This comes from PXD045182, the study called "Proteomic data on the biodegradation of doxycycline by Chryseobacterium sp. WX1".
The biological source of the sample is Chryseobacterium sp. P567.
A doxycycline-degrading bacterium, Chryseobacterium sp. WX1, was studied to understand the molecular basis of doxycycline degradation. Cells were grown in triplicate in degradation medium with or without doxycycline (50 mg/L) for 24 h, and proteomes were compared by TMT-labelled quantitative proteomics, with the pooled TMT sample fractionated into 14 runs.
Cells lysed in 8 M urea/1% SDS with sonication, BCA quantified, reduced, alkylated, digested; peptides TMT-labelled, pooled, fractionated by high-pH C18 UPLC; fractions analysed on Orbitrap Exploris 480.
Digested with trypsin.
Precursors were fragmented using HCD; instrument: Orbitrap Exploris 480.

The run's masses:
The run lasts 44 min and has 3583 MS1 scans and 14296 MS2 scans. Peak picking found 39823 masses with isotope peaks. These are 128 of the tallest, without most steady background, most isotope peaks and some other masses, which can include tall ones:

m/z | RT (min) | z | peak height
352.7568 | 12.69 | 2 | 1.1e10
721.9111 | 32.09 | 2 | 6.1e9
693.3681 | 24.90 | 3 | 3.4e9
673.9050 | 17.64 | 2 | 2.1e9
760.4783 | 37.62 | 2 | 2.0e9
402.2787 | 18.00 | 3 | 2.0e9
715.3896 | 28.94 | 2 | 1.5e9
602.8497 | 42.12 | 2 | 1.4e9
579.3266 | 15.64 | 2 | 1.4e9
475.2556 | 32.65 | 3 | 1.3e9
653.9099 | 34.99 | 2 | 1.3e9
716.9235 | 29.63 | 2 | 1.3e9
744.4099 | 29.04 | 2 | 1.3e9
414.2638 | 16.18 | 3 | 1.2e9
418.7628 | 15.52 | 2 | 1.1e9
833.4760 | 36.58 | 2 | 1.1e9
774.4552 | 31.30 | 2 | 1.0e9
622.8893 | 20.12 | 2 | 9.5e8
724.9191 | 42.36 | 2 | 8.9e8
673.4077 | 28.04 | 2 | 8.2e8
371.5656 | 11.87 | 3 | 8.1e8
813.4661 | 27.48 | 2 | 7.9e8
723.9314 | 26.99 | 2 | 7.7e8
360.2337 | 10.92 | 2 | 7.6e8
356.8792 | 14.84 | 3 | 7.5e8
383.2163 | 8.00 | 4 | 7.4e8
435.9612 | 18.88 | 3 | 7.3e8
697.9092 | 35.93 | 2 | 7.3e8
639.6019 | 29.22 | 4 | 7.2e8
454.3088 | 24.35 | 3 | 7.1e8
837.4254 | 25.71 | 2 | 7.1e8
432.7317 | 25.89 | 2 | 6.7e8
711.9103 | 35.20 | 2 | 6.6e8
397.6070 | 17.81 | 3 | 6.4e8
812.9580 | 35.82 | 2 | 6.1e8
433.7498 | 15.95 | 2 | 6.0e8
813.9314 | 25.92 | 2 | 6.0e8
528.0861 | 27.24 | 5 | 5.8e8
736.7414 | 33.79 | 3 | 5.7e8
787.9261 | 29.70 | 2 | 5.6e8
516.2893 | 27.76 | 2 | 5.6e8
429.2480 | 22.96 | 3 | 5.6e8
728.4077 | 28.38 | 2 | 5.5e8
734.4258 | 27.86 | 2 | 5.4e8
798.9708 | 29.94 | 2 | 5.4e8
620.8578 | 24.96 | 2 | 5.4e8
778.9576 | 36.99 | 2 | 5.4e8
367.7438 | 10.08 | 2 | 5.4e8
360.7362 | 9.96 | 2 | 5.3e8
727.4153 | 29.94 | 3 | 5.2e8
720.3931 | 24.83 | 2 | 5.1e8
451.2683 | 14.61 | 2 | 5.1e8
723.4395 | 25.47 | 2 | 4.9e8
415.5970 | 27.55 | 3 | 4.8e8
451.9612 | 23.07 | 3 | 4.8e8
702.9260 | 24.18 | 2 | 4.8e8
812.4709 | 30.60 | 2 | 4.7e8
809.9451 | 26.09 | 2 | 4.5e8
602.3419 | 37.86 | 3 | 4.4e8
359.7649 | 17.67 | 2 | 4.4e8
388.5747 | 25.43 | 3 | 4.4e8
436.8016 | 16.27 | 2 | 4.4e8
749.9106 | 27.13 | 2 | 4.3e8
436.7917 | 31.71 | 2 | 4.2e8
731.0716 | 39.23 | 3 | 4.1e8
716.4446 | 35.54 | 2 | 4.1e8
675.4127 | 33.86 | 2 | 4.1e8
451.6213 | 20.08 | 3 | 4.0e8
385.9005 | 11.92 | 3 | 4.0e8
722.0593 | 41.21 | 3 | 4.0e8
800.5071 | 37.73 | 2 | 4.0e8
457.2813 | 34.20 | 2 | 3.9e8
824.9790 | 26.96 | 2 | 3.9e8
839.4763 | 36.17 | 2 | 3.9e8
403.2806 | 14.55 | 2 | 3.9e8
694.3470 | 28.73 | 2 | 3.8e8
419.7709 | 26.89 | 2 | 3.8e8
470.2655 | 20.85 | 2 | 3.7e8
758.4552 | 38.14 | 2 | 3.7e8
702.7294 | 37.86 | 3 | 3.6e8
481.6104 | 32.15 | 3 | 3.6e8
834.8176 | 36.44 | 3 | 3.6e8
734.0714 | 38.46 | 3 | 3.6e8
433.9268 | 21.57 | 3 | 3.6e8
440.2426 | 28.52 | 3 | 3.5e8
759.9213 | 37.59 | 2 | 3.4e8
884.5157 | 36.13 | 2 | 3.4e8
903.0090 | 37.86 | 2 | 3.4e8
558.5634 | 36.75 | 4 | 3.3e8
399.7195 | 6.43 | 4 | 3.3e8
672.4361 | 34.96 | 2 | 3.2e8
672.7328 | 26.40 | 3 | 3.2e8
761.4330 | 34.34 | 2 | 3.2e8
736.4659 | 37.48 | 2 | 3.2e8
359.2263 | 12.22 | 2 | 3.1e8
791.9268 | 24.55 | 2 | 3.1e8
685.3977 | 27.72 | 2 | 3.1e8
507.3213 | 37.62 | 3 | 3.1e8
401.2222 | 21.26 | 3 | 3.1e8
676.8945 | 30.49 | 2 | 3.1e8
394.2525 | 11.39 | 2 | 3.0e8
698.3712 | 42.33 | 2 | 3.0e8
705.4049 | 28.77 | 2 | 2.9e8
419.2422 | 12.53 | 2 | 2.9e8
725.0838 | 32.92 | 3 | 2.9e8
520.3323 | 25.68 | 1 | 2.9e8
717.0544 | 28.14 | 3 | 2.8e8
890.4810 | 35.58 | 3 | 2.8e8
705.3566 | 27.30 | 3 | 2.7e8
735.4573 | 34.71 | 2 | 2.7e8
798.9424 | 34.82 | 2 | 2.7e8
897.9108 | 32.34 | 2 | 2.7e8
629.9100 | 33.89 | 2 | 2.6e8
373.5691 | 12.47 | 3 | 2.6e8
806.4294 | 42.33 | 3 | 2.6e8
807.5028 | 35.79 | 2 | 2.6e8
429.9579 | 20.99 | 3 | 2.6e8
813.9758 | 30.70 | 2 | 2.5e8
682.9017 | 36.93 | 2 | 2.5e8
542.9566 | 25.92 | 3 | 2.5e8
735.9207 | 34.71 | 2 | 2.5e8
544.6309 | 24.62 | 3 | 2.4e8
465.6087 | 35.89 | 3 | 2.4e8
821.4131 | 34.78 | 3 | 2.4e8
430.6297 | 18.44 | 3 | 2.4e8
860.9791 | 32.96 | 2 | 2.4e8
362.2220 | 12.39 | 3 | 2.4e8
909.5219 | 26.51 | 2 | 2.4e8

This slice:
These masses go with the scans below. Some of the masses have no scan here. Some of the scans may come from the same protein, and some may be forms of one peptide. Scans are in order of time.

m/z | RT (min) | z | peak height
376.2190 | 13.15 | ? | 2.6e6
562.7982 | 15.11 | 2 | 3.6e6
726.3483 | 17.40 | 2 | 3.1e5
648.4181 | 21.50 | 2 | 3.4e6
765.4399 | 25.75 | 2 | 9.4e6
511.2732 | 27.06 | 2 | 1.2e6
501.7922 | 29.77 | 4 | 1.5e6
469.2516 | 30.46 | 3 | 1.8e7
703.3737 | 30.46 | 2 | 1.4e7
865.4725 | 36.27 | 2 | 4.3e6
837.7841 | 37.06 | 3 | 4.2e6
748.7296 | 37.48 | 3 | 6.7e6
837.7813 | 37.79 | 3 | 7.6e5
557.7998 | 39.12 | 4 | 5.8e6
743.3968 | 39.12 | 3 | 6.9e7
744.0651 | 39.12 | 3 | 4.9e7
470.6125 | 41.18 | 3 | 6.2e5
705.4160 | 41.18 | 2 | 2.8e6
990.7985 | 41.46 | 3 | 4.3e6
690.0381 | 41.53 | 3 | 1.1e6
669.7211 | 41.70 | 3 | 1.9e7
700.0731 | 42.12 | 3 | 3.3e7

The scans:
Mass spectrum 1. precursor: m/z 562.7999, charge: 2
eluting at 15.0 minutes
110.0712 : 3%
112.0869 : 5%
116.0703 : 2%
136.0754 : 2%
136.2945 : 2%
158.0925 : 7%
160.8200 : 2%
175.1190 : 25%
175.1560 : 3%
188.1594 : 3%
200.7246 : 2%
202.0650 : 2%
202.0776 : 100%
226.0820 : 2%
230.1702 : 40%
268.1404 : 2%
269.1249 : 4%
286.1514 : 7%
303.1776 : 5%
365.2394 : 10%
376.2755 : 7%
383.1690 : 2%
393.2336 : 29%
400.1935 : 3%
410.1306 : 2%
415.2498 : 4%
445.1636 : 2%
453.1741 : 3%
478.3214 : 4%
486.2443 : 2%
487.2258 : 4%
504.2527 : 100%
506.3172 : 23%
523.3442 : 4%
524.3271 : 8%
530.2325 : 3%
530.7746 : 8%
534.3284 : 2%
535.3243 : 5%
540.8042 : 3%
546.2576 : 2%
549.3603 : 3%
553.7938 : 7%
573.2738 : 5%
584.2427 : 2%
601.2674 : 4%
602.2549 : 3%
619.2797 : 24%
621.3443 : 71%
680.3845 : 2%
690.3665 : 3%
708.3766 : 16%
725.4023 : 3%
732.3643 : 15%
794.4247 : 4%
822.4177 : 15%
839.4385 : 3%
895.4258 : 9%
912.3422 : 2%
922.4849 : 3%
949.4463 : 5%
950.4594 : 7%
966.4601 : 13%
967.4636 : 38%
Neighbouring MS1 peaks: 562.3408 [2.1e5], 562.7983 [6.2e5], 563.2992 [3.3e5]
Interpretation: (tmt)-YLN(deam)SNQR (near certain)
Assigned peaks:
imm. R-NH3 112.0869
imm. Y 136.0754
y1-NH3+ 158.0925
y1+ 175.1190
whole tag 230.1702
y2-NH3+ 286.1514
y2+ 303.1776
a1+ 365.2394
b1+ 393.2336
y3-NH3+ 400.1935
a2+ 478.3214
y4-H2O+ 486.2443
y4-NH3+ 487.2258
y4+ 504.2527
b2+ 506.3172
p-H2O++ 553.7938
y5-H2O+ 601.2674
y5-NH3+ 602.2549
y5+ 619.2797
b3+ 621.3443
a4+ 680.3845
b4-H2O+ 690.3665
b4+ 708.3766
y6+ 732.3643
a5+ 794.4247
b5+ 822.4177

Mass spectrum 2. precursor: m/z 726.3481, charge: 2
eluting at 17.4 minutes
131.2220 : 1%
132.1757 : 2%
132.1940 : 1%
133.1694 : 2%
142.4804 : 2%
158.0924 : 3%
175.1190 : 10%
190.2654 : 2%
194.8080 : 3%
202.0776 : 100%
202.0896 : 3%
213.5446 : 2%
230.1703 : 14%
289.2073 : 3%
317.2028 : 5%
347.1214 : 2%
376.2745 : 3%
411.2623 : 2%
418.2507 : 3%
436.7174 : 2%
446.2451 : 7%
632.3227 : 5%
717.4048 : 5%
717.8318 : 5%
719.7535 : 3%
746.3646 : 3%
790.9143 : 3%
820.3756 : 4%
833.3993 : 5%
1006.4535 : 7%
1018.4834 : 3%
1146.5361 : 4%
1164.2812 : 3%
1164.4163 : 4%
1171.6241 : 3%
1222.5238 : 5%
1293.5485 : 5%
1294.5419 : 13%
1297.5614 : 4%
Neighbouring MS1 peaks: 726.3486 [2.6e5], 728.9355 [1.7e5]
Interpretation: (tmt)-SEWNSGQQMR (near certain)
Assigned peaks:
y1-NH3+ 158.0924
y1+ 175.1190
whole tag 230.1703
a1+ 289.2073
b1+ 317.2028
a2+ 418.2507
b2+ 446.2451
b3+ 632.3227
p-NH3++ 717.8318
b4+ 746.3646
y7+ 820.3756
b5+ 833.3993
y8+ 1006.4535
b7+ 1018.4834
b8+ 1146.5361

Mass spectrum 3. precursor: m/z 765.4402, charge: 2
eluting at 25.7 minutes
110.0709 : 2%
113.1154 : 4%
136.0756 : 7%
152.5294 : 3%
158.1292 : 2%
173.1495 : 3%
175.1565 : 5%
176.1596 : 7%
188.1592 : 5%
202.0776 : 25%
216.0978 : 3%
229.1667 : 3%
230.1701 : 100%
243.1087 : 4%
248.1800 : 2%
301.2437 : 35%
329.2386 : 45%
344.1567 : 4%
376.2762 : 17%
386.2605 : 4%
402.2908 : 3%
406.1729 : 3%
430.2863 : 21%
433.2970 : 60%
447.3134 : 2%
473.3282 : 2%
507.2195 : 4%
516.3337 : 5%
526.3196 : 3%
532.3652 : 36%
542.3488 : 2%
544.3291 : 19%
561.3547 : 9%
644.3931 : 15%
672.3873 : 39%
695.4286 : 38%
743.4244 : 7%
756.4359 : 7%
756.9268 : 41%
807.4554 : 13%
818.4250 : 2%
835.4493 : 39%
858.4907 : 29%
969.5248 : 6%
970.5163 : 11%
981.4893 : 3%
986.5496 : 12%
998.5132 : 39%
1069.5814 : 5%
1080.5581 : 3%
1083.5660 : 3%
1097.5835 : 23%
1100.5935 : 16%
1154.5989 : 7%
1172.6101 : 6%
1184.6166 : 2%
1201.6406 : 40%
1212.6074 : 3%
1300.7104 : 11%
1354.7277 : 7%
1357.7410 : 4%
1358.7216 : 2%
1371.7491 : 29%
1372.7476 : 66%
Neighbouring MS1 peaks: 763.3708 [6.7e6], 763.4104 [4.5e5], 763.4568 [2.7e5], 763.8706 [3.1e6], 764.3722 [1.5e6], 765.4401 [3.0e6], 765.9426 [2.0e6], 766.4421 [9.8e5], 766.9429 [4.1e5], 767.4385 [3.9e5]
Interpretation: (tmt)-VTNQYYVGK(tmt) (near certain)
Assigned peaks:
imm. Y 136.0756
int TN 216.0978
whole tag 230.1701
int NQ 243.1087
a1+ 301.2437
b1+ 329.2386
int TNQ 344.1567
y1+ 376.2762
a2+ 402.2908
int NQY 406.1729
b2+ 430.2863
y2+ 433.2970
int TNQY 507.2195
a3+ 516.3337
b3-H2O+ 526.3196
y3+ 532.3652
b3+ 544.3291
a4+ 644.3931
b4+ 672.3873
y4+ 695.4286
p-H2O++ 756.4359
p-NH3++ 756.9268
a5+ 807.4554
b5-NH3+ 818.4250
b5+ 835.4493
y5+ 858.4907
y6-NH3+ 969.5248
a6+ 970.5163
b6-NH3+ 981.4893
y6+ 986.5496
b6+ 998.5132
a7+ 1069.5814
b7-NH3+ 1080.5581
y7-NH3+ 1083.5660
b7+ 1097.5835
y7+ 1100.5935
b8+ 1154.5989
y8-NH3+ 1184.6166
y8+ 1201.6406

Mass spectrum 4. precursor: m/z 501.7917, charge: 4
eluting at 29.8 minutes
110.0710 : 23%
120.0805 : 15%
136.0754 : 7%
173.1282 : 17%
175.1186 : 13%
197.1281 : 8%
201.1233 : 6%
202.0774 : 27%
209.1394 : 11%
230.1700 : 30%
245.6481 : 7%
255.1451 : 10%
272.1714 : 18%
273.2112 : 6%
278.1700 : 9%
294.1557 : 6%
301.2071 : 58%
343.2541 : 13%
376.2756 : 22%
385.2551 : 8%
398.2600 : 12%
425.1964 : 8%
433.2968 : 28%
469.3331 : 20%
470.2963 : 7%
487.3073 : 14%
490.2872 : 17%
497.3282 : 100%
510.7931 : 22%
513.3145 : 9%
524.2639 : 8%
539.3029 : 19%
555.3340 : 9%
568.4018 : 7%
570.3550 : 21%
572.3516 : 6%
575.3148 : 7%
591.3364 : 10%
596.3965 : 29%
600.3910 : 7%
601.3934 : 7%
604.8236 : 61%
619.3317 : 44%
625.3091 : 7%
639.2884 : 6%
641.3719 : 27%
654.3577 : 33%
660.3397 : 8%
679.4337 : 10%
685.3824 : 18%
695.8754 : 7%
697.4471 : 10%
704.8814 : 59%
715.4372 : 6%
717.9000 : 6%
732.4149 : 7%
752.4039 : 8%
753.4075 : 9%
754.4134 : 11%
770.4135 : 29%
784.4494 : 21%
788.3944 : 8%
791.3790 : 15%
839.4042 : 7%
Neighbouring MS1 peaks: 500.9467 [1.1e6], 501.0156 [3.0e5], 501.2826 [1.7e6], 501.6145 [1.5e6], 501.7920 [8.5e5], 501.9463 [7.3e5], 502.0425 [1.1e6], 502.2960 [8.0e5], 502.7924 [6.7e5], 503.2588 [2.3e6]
Interpretation: (tmt)-APVVTTGVM(ox)YHVGAK(tmt) (very likely)
Assigned peaks:
imm. H 110.0710
imm. Y 136.0754
int VT-CO 173.1282
int PV 197.1281
int VT 201.1233
whole tag 230.1700
a1+ 273.2112
int HVG 294.1557
b1+ 301.2071
y1+ 376.2756
b2+ 398.2600
a3+ 469.3331
y3-NH3+ 487.3073
b3+ 497.3282
a4+ 568.4018
y8++ 575.3148
b4+ 596.3965
y10++ 654.3577
b5-H2O+ 679.4337
y11-H2O++ 695.8754
b5+ 697.4471
y11++ 704.8814
y12++ 754.4134
b13-H2O++ 770.4135

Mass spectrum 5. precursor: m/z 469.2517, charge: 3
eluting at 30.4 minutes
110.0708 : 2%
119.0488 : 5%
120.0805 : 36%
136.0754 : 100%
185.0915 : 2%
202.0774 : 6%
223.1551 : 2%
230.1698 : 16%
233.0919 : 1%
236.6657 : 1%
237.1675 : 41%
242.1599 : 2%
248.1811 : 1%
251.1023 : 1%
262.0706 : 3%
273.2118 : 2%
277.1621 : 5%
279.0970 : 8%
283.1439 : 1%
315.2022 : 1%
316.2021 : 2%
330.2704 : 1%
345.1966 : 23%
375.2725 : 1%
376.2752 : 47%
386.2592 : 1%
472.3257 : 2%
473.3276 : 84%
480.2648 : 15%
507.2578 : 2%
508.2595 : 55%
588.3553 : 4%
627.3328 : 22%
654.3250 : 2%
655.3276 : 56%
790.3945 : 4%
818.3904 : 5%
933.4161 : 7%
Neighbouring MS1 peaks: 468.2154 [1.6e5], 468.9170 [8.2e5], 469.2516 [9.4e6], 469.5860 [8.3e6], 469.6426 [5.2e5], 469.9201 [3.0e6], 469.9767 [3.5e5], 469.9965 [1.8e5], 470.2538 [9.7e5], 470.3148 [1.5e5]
Interpretation: (tmt)-DYFYDPK(tmt) (very likely)
Assigned peaks:
imm. F 120.0805
imm. Y 136.0754
whole tag 230.1698
y2++ 237.1675
int YD-CO 251.1023
int YD 279.0970
b1+ 345.1966
y1+ 376.2752
y2+ 473.3276
a2+ 480.2648
b2+ 508.2595
y3+ 588.3553
a3+ 627.3328
b3+ 655.3276
a4+ 790.3945
b4+ 818.3904
b5+ 933.4161

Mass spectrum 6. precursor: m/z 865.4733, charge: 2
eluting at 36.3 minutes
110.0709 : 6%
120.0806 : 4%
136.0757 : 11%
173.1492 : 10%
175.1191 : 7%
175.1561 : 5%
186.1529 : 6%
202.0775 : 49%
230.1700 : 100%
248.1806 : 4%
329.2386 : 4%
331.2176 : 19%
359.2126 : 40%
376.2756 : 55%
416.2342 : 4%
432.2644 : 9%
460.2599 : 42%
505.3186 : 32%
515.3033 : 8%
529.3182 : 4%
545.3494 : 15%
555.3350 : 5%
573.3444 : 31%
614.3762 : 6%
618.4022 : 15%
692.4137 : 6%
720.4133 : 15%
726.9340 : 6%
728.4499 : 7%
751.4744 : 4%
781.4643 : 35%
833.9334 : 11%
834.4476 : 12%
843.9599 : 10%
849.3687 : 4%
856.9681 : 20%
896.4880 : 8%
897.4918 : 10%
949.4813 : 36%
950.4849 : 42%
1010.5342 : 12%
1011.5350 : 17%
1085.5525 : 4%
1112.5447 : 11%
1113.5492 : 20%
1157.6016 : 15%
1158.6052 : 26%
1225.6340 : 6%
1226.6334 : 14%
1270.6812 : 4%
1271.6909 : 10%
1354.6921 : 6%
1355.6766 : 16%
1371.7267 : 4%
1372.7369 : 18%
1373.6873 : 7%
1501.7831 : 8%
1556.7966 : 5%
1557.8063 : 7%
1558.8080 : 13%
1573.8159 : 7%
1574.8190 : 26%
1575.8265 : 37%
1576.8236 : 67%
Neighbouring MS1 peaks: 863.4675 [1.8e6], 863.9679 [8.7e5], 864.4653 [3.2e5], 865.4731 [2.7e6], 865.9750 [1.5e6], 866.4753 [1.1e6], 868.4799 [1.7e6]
Interpretation: (tmt)-ETIFNDYIEK(tmt) (near certain)
Assigned peaks:
imm. F 120.0806
imm. Y 136.0757
whole tag 230.1700
a1+ 331.2176
b1+ 359.2126
y1+ 376.2756
a2+ 432.2644
b2+ 460.2599
y2+ 505.3186
a3+ 545.3494
b3-H2O+ 555.3350
b3+ 573.3444
y3+ 618.4022
a4+ 692.4137
b4+ 720.4133
y4+ 781.4643
b5+ 834.4476
p-NH3++ 856.9681
y5+ 896.4880
b6+ 949.4813
b6+ iso1 950.4849
y6+ 1010.5342
b7+ 1112.5447
y7+ 1157.6016
b8+ 1225.6340
y8+ 1270.6812
y9+ 1371.7267

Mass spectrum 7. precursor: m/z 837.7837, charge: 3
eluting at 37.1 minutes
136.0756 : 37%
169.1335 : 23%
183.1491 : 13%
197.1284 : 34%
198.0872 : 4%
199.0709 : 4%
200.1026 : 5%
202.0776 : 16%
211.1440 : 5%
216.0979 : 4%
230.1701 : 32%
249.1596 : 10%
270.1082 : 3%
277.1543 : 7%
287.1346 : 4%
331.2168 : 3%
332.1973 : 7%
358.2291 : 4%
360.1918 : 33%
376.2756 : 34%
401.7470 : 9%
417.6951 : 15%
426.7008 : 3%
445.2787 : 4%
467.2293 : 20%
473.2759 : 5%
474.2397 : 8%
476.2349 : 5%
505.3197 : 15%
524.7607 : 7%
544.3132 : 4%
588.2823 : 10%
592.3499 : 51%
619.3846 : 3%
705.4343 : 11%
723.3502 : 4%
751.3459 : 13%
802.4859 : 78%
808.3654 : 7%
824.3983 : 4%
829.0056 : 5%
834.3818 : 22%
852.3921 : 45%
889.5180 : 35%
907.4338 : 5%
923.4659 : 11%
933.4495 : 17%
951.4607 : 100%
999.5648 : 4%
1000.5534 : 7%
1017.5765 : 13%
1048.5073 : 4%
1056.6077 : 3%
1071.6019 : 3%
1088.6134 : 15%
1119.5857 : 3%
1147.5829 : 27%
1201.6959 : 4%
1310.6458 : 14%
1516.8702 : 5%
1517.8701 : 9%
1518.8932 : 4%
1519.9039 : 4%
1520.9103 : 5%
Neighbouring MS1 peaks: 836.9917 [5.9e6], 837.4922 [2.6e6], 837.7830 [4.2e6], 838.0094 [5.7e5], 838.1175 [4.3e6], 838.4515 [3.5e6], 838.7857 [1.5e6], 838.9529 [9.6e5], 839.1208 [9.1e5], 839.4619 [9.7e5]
Interpretation: (tmt)-EN(deam)NYTVPVYIAQSPISEK(tmt) (likely)
Assigned peaks:
imm. Y 136.0756
int VP-CO 169.1335
int PI-CO 183.1491
int VP 197.1284
int QS-H2O 198.0872
int AQ 200.1026
int PI 211.1440
int QS 216.0979
whole tag 230.1701
int YI-CO 249.1596
int YI 277.1543
int AQS 287.1346
a1+ 331.2168
int PVY 360.1918
y1+ 376.2756
y5++ 401.7470
int PVYI 473.2759
b2+ 474.2397
y2+ 505.3197
int PVYIA 544.3132
b3+ 588.2823
y3+ 592.3499
y4+ 705.4343
a4+ 723.3502
b4+ 751.3459
y5+ 802.4859
a5+ 824.3983
b5-H2O+ 834.3818
b5+ 852.3921
y6+ 889.5180
a6+ 923.4659
b6-H2O+ 933.4495
b6+ 951.4607
y7-H2O+ 999.5648
y7-NH3+ 1000.5534
y7+ 1017.5765
b7+ 1048.5073
y8+ 1088.6134
a8+ 1119.5857
b8+ 1147.5829
y9+ 1201.6959
b9+ 1310.6458

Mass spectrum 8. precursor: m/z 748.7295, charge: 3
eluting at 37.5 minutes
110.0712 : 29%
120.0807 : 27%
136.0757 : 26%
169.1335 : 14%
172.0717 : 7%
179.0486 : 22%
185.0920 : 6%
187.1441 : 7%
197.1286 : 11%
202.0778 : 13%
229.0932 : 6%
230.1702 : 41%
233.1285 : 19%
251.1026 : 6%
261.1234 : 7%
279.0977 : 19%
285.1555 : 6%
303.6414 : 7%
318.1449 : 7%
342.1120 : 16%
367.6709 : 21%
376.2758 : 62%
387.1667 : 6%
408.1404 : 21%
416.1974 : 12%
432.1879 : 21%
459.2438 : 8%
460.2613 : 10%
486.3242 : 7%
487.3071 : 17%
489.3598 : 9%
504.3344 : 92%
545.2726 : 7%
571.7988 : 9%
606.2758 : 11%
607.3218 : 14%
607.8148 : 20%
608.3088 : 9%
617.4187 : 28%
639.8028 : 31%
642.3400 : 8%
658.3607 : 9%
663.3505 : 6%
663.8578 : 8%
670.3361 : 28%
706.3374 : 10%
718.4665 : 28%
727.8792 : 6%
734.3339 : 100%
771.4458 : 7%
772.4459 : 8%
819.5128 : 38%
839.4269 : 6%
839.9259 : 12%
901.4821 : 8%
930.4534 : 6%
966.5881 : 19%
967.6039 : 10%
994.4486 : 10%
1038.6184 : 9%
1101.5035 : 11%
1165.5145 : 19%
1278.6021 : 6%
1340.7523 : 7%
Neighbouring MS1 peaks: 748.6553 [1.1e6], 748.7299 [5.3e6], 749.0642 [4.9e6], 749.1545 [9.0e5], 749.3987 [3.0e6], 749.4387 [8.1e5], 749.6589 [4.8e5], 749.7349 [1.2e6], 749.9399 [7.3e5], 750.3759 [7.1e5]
Interpretation: (tmt)-M(ox)DNQPYGNLFTTIQK(tmt) (near certain)
Assigned peaks:
imm. F 120.0807
imm. Y 136.0757
int GN 172.0717
whole tag 230.1702
int PY-CO 233.1285
int PY 261.1234
int GNL 285.1555
int PYG 318.1449
y1+ 376.2758
int PYGN 432.1879
y2-H2O+ 486.3242
y2-NH3+ 487.3071
y2+ 504.3344
int PYGNL 545.2726
b3+ 606.2758
y3+ 617.4187
b4-CH4SO+ 670.3361
a4+ 706.3374
y4+ 718.4665
b4+ 734.3339
y5+ 819.5128
b6-CH4SO+ 930.4534
y6+ 966.5881
b6+ 994.4486
b8+ 1165.5145
b9+ 1278.6021

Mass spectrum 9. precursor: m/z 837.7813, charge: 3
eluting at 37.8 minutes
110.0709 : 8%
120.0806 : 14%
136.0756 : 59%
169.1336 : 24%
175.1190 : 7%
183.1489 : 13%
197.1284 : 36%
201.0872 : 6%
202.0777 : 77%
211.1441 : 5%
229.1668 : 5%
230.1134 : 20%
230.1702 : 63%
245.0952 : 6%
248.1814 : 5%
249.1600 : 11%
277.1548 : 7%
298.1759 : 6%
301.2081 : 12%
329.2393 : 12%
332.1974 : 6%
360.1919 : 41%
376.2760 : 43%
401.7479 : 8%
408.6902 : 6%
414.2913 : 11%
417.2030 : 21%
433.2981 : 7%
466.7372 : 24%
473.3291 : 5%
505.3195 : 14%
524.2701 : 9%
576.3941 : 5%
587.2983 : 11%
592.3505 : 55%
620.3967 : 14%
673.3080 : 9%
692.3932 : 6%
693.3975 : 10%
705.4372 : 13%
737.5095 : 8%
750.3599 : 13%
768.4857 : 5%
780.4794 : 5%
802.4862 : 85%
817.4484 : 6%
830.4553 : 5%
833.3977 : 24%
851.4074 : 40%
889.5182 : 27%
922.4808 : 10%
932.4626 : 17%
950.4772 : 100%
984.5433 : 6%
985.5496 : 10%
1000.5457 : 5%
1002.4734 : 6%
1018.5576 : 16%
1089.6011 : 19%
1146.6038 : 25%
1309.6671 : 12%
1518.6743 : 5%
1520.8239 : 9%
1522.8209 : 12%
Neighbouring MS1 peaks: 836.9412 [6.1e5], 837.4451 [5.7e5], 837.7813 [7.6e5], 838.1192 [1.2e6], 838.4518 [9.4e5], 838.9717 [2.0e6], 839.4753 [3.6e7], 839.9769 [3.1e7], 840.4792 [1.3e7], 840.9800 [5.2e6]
Interpretation: (tmt)-ENNYTVPVYIAQ(deam)SPISEK(tmt) (near certain)
Assigned peaks:
imm. Y 136.0756
int VP-CO 169.1336
int PI-CO 183.1489
int VP 197.1284
int AQ(deam) 201.0872
int PI 211.1441
whole tag 230.1702
int YI-CO 249.1600
int YI 277.1548
int TVP 298.1759
int PVY 360.1919
y1+ 376.2760
y5++ 401.7479
y2+ 505.3195
b3+ 587.2983
y3+ 592.3505
y4+ 705.4372
b4+ 750.3599
y5+ 802.4862
b5-H2O+ 833.3977
b5+ 851.4074
y6+ 889.5182
a6+ 922.4808
b6-H2O+ 932.4626
b6+ 950.4772
y7-H2O+ 1000.5457
y7+ 1018.5576
y8+ 1089.6011
b8+ 1146.6038
b9+ 1309.6671

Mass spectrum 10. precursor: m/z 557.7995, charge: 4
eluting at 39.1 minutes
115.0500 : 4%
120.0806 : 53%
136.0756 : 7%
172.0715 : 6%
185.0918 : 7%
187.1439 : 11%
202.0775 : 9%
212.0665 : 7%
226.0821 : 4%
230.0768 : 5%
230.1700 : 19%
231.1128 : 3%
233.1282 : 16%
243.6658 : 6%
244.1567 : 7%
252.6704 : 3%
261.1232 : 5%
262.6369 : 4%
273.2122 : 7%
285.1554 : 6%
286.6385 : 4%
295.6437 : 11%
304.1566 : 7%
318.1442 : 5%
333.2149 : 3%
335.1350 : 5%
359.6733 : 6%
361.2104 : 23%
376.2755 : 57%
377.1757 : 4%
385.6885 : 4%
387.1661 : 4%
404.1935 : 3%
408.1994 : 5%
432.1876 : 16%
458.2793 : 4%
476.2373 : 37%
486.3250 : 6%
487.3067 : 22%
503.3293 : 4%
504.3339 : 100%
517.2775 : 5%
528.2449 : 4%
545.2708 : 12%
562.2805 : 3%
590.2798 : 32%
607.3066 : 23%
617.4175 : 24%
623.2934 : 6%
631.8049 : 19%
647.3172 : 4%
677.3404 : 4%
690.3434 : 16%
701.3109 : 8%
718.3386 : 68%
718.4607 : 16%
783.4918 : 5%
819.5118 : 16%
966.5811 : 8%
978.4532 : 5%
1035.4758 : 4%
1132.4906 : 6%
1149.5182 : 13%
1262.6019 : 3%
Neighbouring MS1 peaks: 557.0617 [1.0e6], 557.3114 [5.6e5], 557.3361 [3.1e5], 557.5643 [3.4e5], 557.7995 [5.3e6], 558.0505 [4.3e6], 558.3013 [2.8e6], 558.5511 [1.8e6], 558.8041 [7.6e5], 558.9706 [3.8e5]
Compared with scan 8, the neutral mass is about 16.00 Da lighter. The peaks in common include that scan's y1+, y2+, y3+, y4+, y5+ and y6+. Shifted by that mass: scan 8's b3+ to 590.2798, b4+ to 718.3386, b6+ to 978.4532, b8+ to 1149.5182, b9+ to 1262.6019.
Interpretation: (tmt)-MDNQPYGNLFTTIQK(tmt) (near certain)
Assigned peaks:
imm. F 120.0806
imm. Y 136.0756
int GN 172.0715
int DN 230.0768
whole tag 230.1700
int PY-CO 233.1282
y2-NH3++ 244.1567
y2++ 252.6704
int PY 261.1232
int GNL 285.1554
int PYG 318.1442
a1+ 333.2149
int YGN 335.1350
b1+ 361.2104
y1+ 376.2755
int PYGN 432.1876
b2+ 476.2373
y2-H2O+ 486.3250
y2-NH3+ 487.3067
y2+ 504.3339
int PYGNL 545.2708
a3+ 562.2805
b3+ 590.2798
y3+ 617.4175
a4+ 690.3434
b4-NH3+ 701.3109
b4+ 718.3386
y4+ 718.4607
y5+ 819.5118
y6+ 966.5811
b6+ 978.4532
b7+ 1035.4758
b8-NH3+ 1132.4906
b8+ 1149.5182
b9+ 1262.6019

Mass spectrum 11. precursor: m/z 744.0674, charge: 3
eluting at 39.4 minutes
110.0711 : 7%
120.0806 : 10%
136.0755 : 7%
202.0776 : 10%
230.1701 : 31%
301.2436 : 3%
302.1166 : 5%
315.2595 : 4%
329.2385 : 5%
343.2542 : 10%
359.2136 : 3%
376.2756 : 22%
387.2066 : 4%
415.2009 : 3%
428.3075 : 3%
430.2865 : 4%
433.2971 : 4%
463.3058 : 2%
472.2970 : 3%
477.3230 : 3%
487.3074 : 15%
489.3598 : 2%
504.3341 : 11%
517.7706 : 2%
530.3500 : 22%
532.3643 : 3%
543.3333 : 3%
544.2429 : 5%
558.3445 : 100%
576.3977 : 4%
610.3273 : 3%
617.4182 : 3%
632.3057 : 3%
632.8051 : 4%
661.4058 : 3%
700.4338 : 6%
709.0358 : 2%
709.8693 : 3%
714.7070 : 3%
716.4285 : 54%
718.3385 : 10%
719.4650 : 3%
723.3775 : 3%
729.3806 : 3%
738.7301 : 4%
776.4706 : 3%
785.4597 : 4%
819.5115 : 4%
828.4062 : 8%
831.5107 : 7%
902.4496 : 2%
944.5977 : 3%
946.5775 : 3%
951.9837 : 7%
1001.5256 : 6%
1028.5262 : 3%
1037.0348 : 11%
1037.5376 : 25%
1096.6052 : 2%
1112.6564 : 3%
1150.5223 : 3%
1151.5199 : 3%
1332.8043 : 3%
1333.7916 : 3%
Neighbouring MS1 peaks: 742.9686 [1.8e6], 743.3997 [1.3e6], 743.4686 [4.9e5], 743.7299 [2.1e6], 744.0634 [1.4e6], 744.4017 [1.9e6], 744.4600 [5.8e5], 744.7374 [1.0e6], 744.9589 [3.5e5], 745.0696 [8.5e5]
Interpretation: (tmt)-MDNQPYGNLFTTIQK(tmt) as its M+2 isotope (likely)
Assigned peaks:
imm. F 120.0806
imm. Y 136.0755
whole tag 230.1701
y1+ 376.2756
y2-NH3+ 487.3074
y2+ 504.3341
y3+ 617.4182
b4+ 718.3385
y5+ 819.5115

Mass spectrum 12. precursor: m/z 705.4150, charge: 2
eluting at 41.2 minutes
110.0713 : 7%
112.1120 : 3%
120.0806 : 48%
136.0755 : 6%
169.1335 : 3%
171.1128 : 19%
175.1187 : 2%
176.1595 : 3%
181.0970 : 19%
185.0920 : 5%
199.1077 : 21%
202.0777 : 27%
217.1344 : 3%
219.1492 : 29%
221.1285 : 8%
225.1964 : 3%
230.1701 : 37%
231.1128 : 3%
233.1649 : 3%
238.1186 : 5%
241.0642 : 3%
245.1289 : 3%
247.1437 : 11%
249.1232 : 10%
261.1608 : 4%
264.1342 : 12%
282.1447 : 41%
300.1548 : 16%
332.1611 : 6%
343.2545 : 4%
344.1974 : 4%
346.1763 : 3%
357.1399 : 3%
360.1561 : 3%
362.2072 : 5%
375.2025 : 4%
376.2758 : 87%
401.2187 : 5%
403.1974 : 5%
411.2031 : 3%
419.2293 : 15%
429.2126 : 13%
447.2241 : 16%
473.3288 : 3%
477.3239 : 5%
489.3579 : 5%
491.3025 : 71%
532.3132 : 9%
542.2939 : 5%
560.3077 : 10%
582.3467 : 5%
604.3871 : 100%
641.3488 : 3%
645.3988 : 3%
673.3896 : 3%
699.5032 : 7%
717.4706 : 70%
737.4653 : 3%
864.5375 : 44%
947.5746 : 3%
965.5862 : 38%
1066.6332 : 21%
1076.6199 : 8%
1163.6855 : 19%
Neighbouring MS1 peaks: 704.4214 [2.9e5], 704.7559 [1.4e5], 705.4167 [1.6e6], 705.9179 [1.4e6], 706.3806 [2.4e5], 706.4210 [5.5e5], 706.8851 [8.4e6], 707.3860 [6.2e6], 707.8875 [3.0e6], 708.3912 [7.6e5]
Interpretation: VFPTTFLLDK(tmt) (near certain)
Assigned peaks:
imm. F 120.0806
int PT-CO 171.1128
int PT-H2O 181.0970
int PT 199.1077
int FP-CO 217.1344
a2+ 219.1492
int TF-CO 221.1285
whole tag 230.1701
int TF-H2O 231.1128
int FL-CO 233.1649
int FP 245.1289
b2+ 247.1437
int TF 249.1232
int FL 261.1608
int PTT-H2O 282.1447
int PTT 300.1548
b3+ 344.1974
int FPT 346.1763
int TFL 362.2072
y1+ 376.2758
int FPTT 447.2241
y2+ 491.3025
int PTTFL 560.3077
y8++ 582.3467
y3+ 604.3871
int PTTFLL 673.3896
y4+ 717.4706
y5+ 864.5375
y6-H2O+ 947.5746
y6+ 965.5862
y7+ 1066.6332
y8+ 1163.6855

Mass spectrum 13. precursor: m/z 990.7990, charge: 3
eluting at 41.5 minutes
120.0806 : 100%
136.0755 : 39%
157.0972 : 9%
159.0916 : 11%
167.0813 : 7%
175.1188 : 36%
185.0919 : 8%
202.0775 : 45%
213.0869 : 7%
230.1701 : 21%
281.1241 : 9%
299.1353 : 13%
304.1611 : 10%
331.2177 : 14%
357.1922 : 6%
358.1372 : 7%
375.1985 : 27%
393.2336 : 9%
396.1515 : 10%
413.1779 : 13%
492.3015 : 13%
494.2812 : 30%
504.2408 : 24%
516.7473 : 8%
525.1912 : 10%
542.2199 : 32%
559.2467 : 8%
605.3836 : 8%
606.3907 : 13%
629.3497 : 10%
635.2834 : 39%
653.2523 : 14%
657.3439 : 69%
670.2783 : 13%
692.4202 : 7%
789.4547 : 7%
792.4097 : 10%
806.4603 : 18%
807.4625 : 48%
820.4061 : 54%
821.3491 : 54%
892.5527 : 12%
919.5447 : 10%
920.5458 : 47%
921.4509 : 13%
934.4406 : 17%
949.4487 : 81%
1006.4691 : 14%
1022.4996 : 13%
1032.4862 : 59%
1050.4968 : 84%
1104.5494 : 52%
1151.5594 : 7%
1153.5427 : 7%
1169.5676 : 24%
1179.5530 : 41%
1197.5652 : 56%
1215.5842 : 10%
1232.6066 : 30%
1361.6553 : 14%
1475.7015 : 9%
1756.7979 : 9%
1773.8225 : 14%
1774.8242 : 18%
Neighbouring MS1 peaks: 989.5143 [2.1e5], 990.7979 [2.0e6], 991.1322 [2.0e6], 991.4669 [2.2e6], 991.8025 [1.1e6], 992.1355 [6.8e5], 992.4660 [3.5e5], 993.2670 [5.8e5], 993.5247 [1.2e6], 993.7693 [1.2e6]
Interpretation: (tmt)-TYYYETFPSNNEQLGLWMEAER (near certain)
Assigned peaks:
imm. F 120.0806
imm. Y 136.0755
int PS-CO 157.0972
imm. W 159.0916
int PS-H2O 167.0813
y1+ 175.1188
int PS 185.0919
whole tag 230.1701
int PSN-H2O 281.1241
int PSN 299.1353
y2+ 304.1611
b1+ 331.2177
int GLW 357.1922
int NNE 358.1372
y3+ 375.1985
int PSNN 413.1779
b2+ 494.2812
y4+ 504.2408
int PSNNE 542.2199
a3+ 629.3497
y5+ 635.2834
b3+ 657.3439
int PSNNEQ 670.2783
a4+ 792.4097
b4+ 820.4061
a5+ 921.4509
y7+ 934.4406
b5+ 949.4487
a6+ 1022.4996
b6-H2O+ 1032.4862
b6+ 1050.4968
y9+ 1104.5494
a7+ 1169.5676
b7-H2O+ 1179.5530
b7+ 1197.5652
y10-NH3+ 1215.5842
y10+ 1232.6066
y11+ 1361.6553
y12+ 1475.7015
y15-NH3+ 1756.7979
y15+ 1773.8225
y15+ iso1 1774.8242

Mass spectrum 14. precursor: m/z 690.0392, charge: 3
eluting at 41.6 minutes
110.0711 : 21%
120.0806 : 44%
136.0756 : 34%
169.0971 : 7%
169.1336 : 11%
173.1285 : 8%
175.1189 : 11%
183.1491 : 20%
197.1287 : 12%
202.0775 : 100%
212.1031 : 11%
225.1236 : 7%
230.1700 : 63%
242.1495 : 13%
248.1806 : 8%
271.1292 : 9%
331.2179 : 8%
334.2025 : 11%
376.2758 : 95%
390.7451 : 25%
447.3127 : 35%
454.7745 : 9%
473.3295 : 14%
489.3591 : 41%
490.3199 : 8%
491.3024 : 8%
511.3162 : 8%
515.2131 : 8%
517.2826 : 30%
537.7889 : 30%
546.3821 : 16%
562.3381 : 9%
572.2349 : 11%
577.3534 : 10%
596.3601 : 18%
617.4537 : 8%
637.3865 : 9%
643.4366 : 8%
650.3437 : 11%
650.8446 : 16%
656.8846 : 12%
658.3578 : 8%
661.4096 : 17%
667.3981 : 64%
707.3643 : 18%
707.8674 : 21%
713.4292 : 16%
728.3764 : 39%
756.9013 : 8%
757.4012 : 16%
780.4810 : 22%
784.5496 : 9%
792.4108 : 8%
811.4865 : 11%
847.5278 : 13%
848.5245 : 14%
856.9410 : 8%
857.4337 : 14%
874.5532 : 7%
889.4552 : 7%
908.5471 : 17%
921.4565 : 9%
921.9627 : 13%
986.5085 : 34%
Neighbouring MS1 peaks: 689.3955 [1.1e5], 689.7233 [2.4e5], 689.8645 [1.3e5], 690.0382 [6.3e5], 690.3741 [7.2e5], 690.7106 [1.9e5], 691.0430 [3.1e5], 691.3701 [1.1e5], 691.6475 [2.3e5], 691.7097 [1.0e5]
Interpretation: (tmt)-ATDPNIQLPAYVFAYR (toss-up)
Assigned peaks:
imm. F 120.0806
imm. Y 136.0756
y1+ 175.1189
whole tag 230.1700
b3+ 517.2826
b5+ 728.3764
y7+ 889.4552
y8+ 986.5085

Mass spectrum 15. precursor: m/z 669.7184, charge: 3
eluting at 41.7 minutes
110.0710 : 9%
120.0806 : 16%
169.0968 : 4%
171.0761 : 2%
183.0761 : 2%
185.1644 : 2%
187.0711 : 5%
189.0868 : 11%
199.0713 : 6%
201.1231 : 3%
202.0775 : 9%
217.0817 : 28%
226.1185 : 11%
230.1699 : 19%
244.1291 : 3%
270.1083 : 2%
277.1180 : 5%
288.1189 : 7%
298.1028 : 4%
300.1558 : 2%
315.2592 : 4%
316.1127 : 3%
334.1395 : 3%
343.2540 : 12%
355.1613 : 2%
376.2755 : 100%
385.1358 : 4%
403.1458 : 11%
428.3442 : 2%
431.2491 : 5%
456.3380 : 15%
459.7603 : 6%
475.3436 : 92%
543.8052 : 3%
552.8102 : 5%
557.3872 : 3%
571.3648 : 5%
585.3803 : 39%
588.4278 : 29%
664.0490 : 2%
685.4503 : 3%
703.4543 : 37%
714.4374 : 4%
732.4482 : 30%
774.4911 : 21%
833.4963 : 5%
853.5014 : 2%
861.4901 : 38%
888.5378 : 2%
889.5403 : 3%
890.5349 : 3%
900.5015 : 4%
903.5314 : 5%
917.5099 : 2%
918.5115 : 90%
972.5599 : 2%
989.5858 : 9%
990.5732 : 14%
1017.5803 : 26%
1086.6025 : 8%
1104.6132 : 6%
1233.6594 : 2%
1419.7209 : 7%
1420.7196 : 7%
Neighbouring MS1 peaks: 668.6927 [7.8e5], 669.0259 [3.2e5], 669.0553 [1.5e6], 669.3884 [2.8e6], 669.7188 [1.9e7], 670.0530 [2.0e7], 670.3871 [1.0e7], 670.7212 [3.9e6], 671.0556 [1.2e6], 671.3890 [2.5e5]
Interpretation: (tmt)-LIEFEGVSEADLVK(tmt) (near certain)
Assigned peaks:
imm. F 120.0806
int EG 187.0711
int SE-CO 189.0868
int SE-H2O 199.0713
int SE 217.0817
int GVS-H2O 226.1185
whole tag 230.1699
int GVS 244.1291
int SEA-H2O 270.1083
int EF 277.1180
int SEA 288.1189
int EAD-H2O 298.1028
int ADL 300.1558
a1+ 315.2592
int EAD 316.1127
int FEG 334.1395
b1+ 343.2540
y1+ 376.2755
int SEAD 403.1458
a2+ 428.3442
b2+ 456.3380
y2+ 475.3436
a3+ 557.3872
b3+ 585.3803
y3+ 588.4278
p-NH3+++ 664.0490
y4-H2O+ 685.4503
y4+ 703.4543
b4-H2O+ 714.4374
b4+ 732.4482
y5+ 774.4911
a5+ 833.4963
b5+ 861.4901
b6-H2O+ 900.5015
y6+ 903.5314
b6+ 918.5115
y7-H2O+ 972.5599
a7+ 989.5858
y7+ 990.5732
b7+ 1017.5803
b8-H2O+ 1086.6025
b8+ 1104.6132
b9+ 1233.6594
b11+ 1419.7209
b11+ iso1 1420.7196

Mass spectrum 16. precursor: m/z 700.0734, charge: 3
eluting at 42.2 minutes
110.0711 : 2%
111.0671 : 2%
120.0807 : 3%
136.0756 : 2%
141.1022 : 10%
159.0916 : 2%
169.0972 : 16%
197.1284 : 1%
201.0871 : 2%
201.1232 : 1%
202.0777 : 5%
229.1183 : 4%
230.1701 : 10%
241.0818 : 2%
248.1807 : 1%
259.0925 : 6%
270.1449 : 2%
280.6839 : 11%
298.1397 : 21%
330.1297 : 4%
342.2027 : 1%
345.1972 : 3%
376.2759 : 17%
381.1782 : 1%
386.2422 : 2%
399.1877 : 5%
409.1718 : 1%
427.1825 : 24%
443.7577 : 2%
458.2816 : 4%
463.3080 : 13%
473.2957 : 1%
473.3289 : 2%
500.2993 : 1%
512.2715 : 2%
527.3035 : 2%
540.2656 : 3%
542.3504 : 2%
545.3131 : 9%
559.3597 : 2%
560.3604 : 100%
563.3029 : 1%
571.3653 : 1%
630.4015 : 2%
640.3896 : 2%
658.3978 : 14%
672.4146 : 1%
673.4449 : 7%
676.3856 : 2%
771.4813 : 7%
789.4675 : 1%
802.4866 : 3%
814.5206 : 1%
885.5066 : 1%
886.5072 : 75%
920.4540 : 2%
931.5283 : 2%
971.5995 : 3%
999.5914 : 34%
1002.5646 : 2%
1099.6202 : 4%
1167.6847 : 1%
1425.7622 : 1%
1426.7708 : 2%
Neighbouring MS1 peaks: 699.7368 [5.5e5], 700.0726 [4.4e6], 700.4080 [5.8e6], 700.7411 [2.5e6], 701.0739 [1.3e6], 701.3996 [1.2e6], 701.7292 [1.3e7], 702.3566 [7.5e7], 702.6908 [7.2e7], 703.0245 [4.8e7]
Interpretation: no confident match

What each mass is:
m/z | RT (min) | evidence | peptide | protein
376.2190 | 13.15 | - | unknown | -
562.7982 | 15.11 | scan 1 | (tmt)-YLN(deam)SNQR | Insulinase family protein (A0A411DQ58)
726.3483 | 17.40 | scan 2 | (tmt)-SEWNSGQQMR | Carbohydrate-binding protein (A0A411DMP2)
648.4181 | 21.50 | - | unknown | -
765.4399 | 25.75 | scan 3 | (tmt)-VTNQYYVGK(tmt) | Carbohydrate-binding protein (A0A411DMP2)
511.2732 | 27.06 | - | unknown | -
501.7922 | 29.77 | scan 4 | (tmt)-APVVTTGVM(ox)YHVGAK(tmt) | Insulinase family protein (A0A411DQ58)
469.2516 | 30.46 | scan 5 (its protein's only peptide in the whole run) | (tmt)-DYFYDPK(tmt) | 3-hydroxybutyryl-CoA dehydrogenase (A0A411DSK1) (rests on one peptide)
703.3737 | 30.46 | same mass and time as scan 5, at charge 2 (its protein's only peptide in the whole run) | (tmt)-DYFYDPK(tmt) | 3-hydroxybutyryl-CoA dehydrogenase (A0A411DSK1) (rests on one peptide)
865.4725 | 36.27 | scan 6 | (tmt)-ETIFNDYIEK(tmt) | Phosphoribosylformylglycinamidine synthase (A0A411DIW3)
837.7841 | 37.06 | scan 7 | (tmt)-EN(deam)NYTVPVYIAQSPISEK(tmt) (uncertain) | TlpA family protein disulfide reductase (A0A1Z3W567), if the peptide is right
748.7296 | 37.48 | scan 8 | (tmt)-M(ox)DNQPYGNLFTTIQK(tmt) | Insulinase family protein (A0A411DQ58)
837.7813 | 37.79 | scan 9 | (tmt)-ENNYTVPVYIAQ(deam)SPISEK(tmt) | TlpA family protein disulfide reductase (A0A1Z3W567)
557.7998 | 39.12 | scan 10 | (tmt)-MDNQPYGNLFTTIQK(tmt) | Insulinase family protein (A0A411DQ58)
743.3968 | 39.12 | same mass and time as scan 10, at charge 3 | (tmt)-MDNQPYGNLFTTIQK(tmt) | Insulinase family protein (A0A411DQ58)
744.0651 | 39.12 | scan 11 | (tmt)-MDNQPYGNLFTTIQK(tmt) as its M+2 isotope (uncertain) | Insulinase family protein (A0A411DQ58), if the peptide is right
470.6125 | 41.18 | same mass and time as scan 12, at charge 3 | VFPTTFLLDK(tmt) | TlpA family protein disulfide reductase (A0A1Z3W567)
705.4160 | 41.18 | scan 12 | VFPTTFLLDK(tmt) | TlpA family protein disulfide reductase (A0A1Z3W567)
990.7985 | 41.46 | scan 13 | (tmt)-TYYYETFPSNNEQLGLWMEAER | Insulinase family protein (A0A411DQ58)
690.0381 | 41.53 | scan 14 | (tmt)-ATDPNIQLPAYVFAYR (only a guess) | Insulinase family protein (A0A411DQ58), if the peptide is right
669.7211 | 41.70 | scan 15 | (tmt)-LIEFEGVSEADLVK(tmt) | Phosphoribosylformylglycinamidine synthase (A0A411DIW3)
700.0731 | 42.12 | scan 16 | unknown | -

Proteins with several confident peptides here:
- Scans 1, 4, 8, 10 and 13: 4 peptides of Insulinase family protein (EU348_15445, A0A411DQ58, Chryseobacterium indologenes). These scans cover residues 44-58, 107-128, 154-168 and 421-427 of its 437 residues. Scans 11 and 14 may belong here too.
- Scans 2 and 3: 2 peptides of Carbohydrate-binding protein (EU348_10310, A0A411DMP2, Chryseobacterium indologenes). These scans cover residues 455-464 and 477-485 of its 576 residues.
- Scans 6 and 15: 2 peptides of Phosphoribosylformylglycinamidine synthase (EU348_03130, A0A411DIW3, Chryseobacterium indologenes). These scans cover residues 115-128 and 241-250 of its 1231 residues.
- Scans 9 and 12: 2 peptides of TlpA family protein disulfide reductase (EG352_11505, A0A1Z3W567, Chryseobacterium indologenes). These scans cover residues 120-137 and 142-151 of its 179 residues. Scan 7 may belong here too.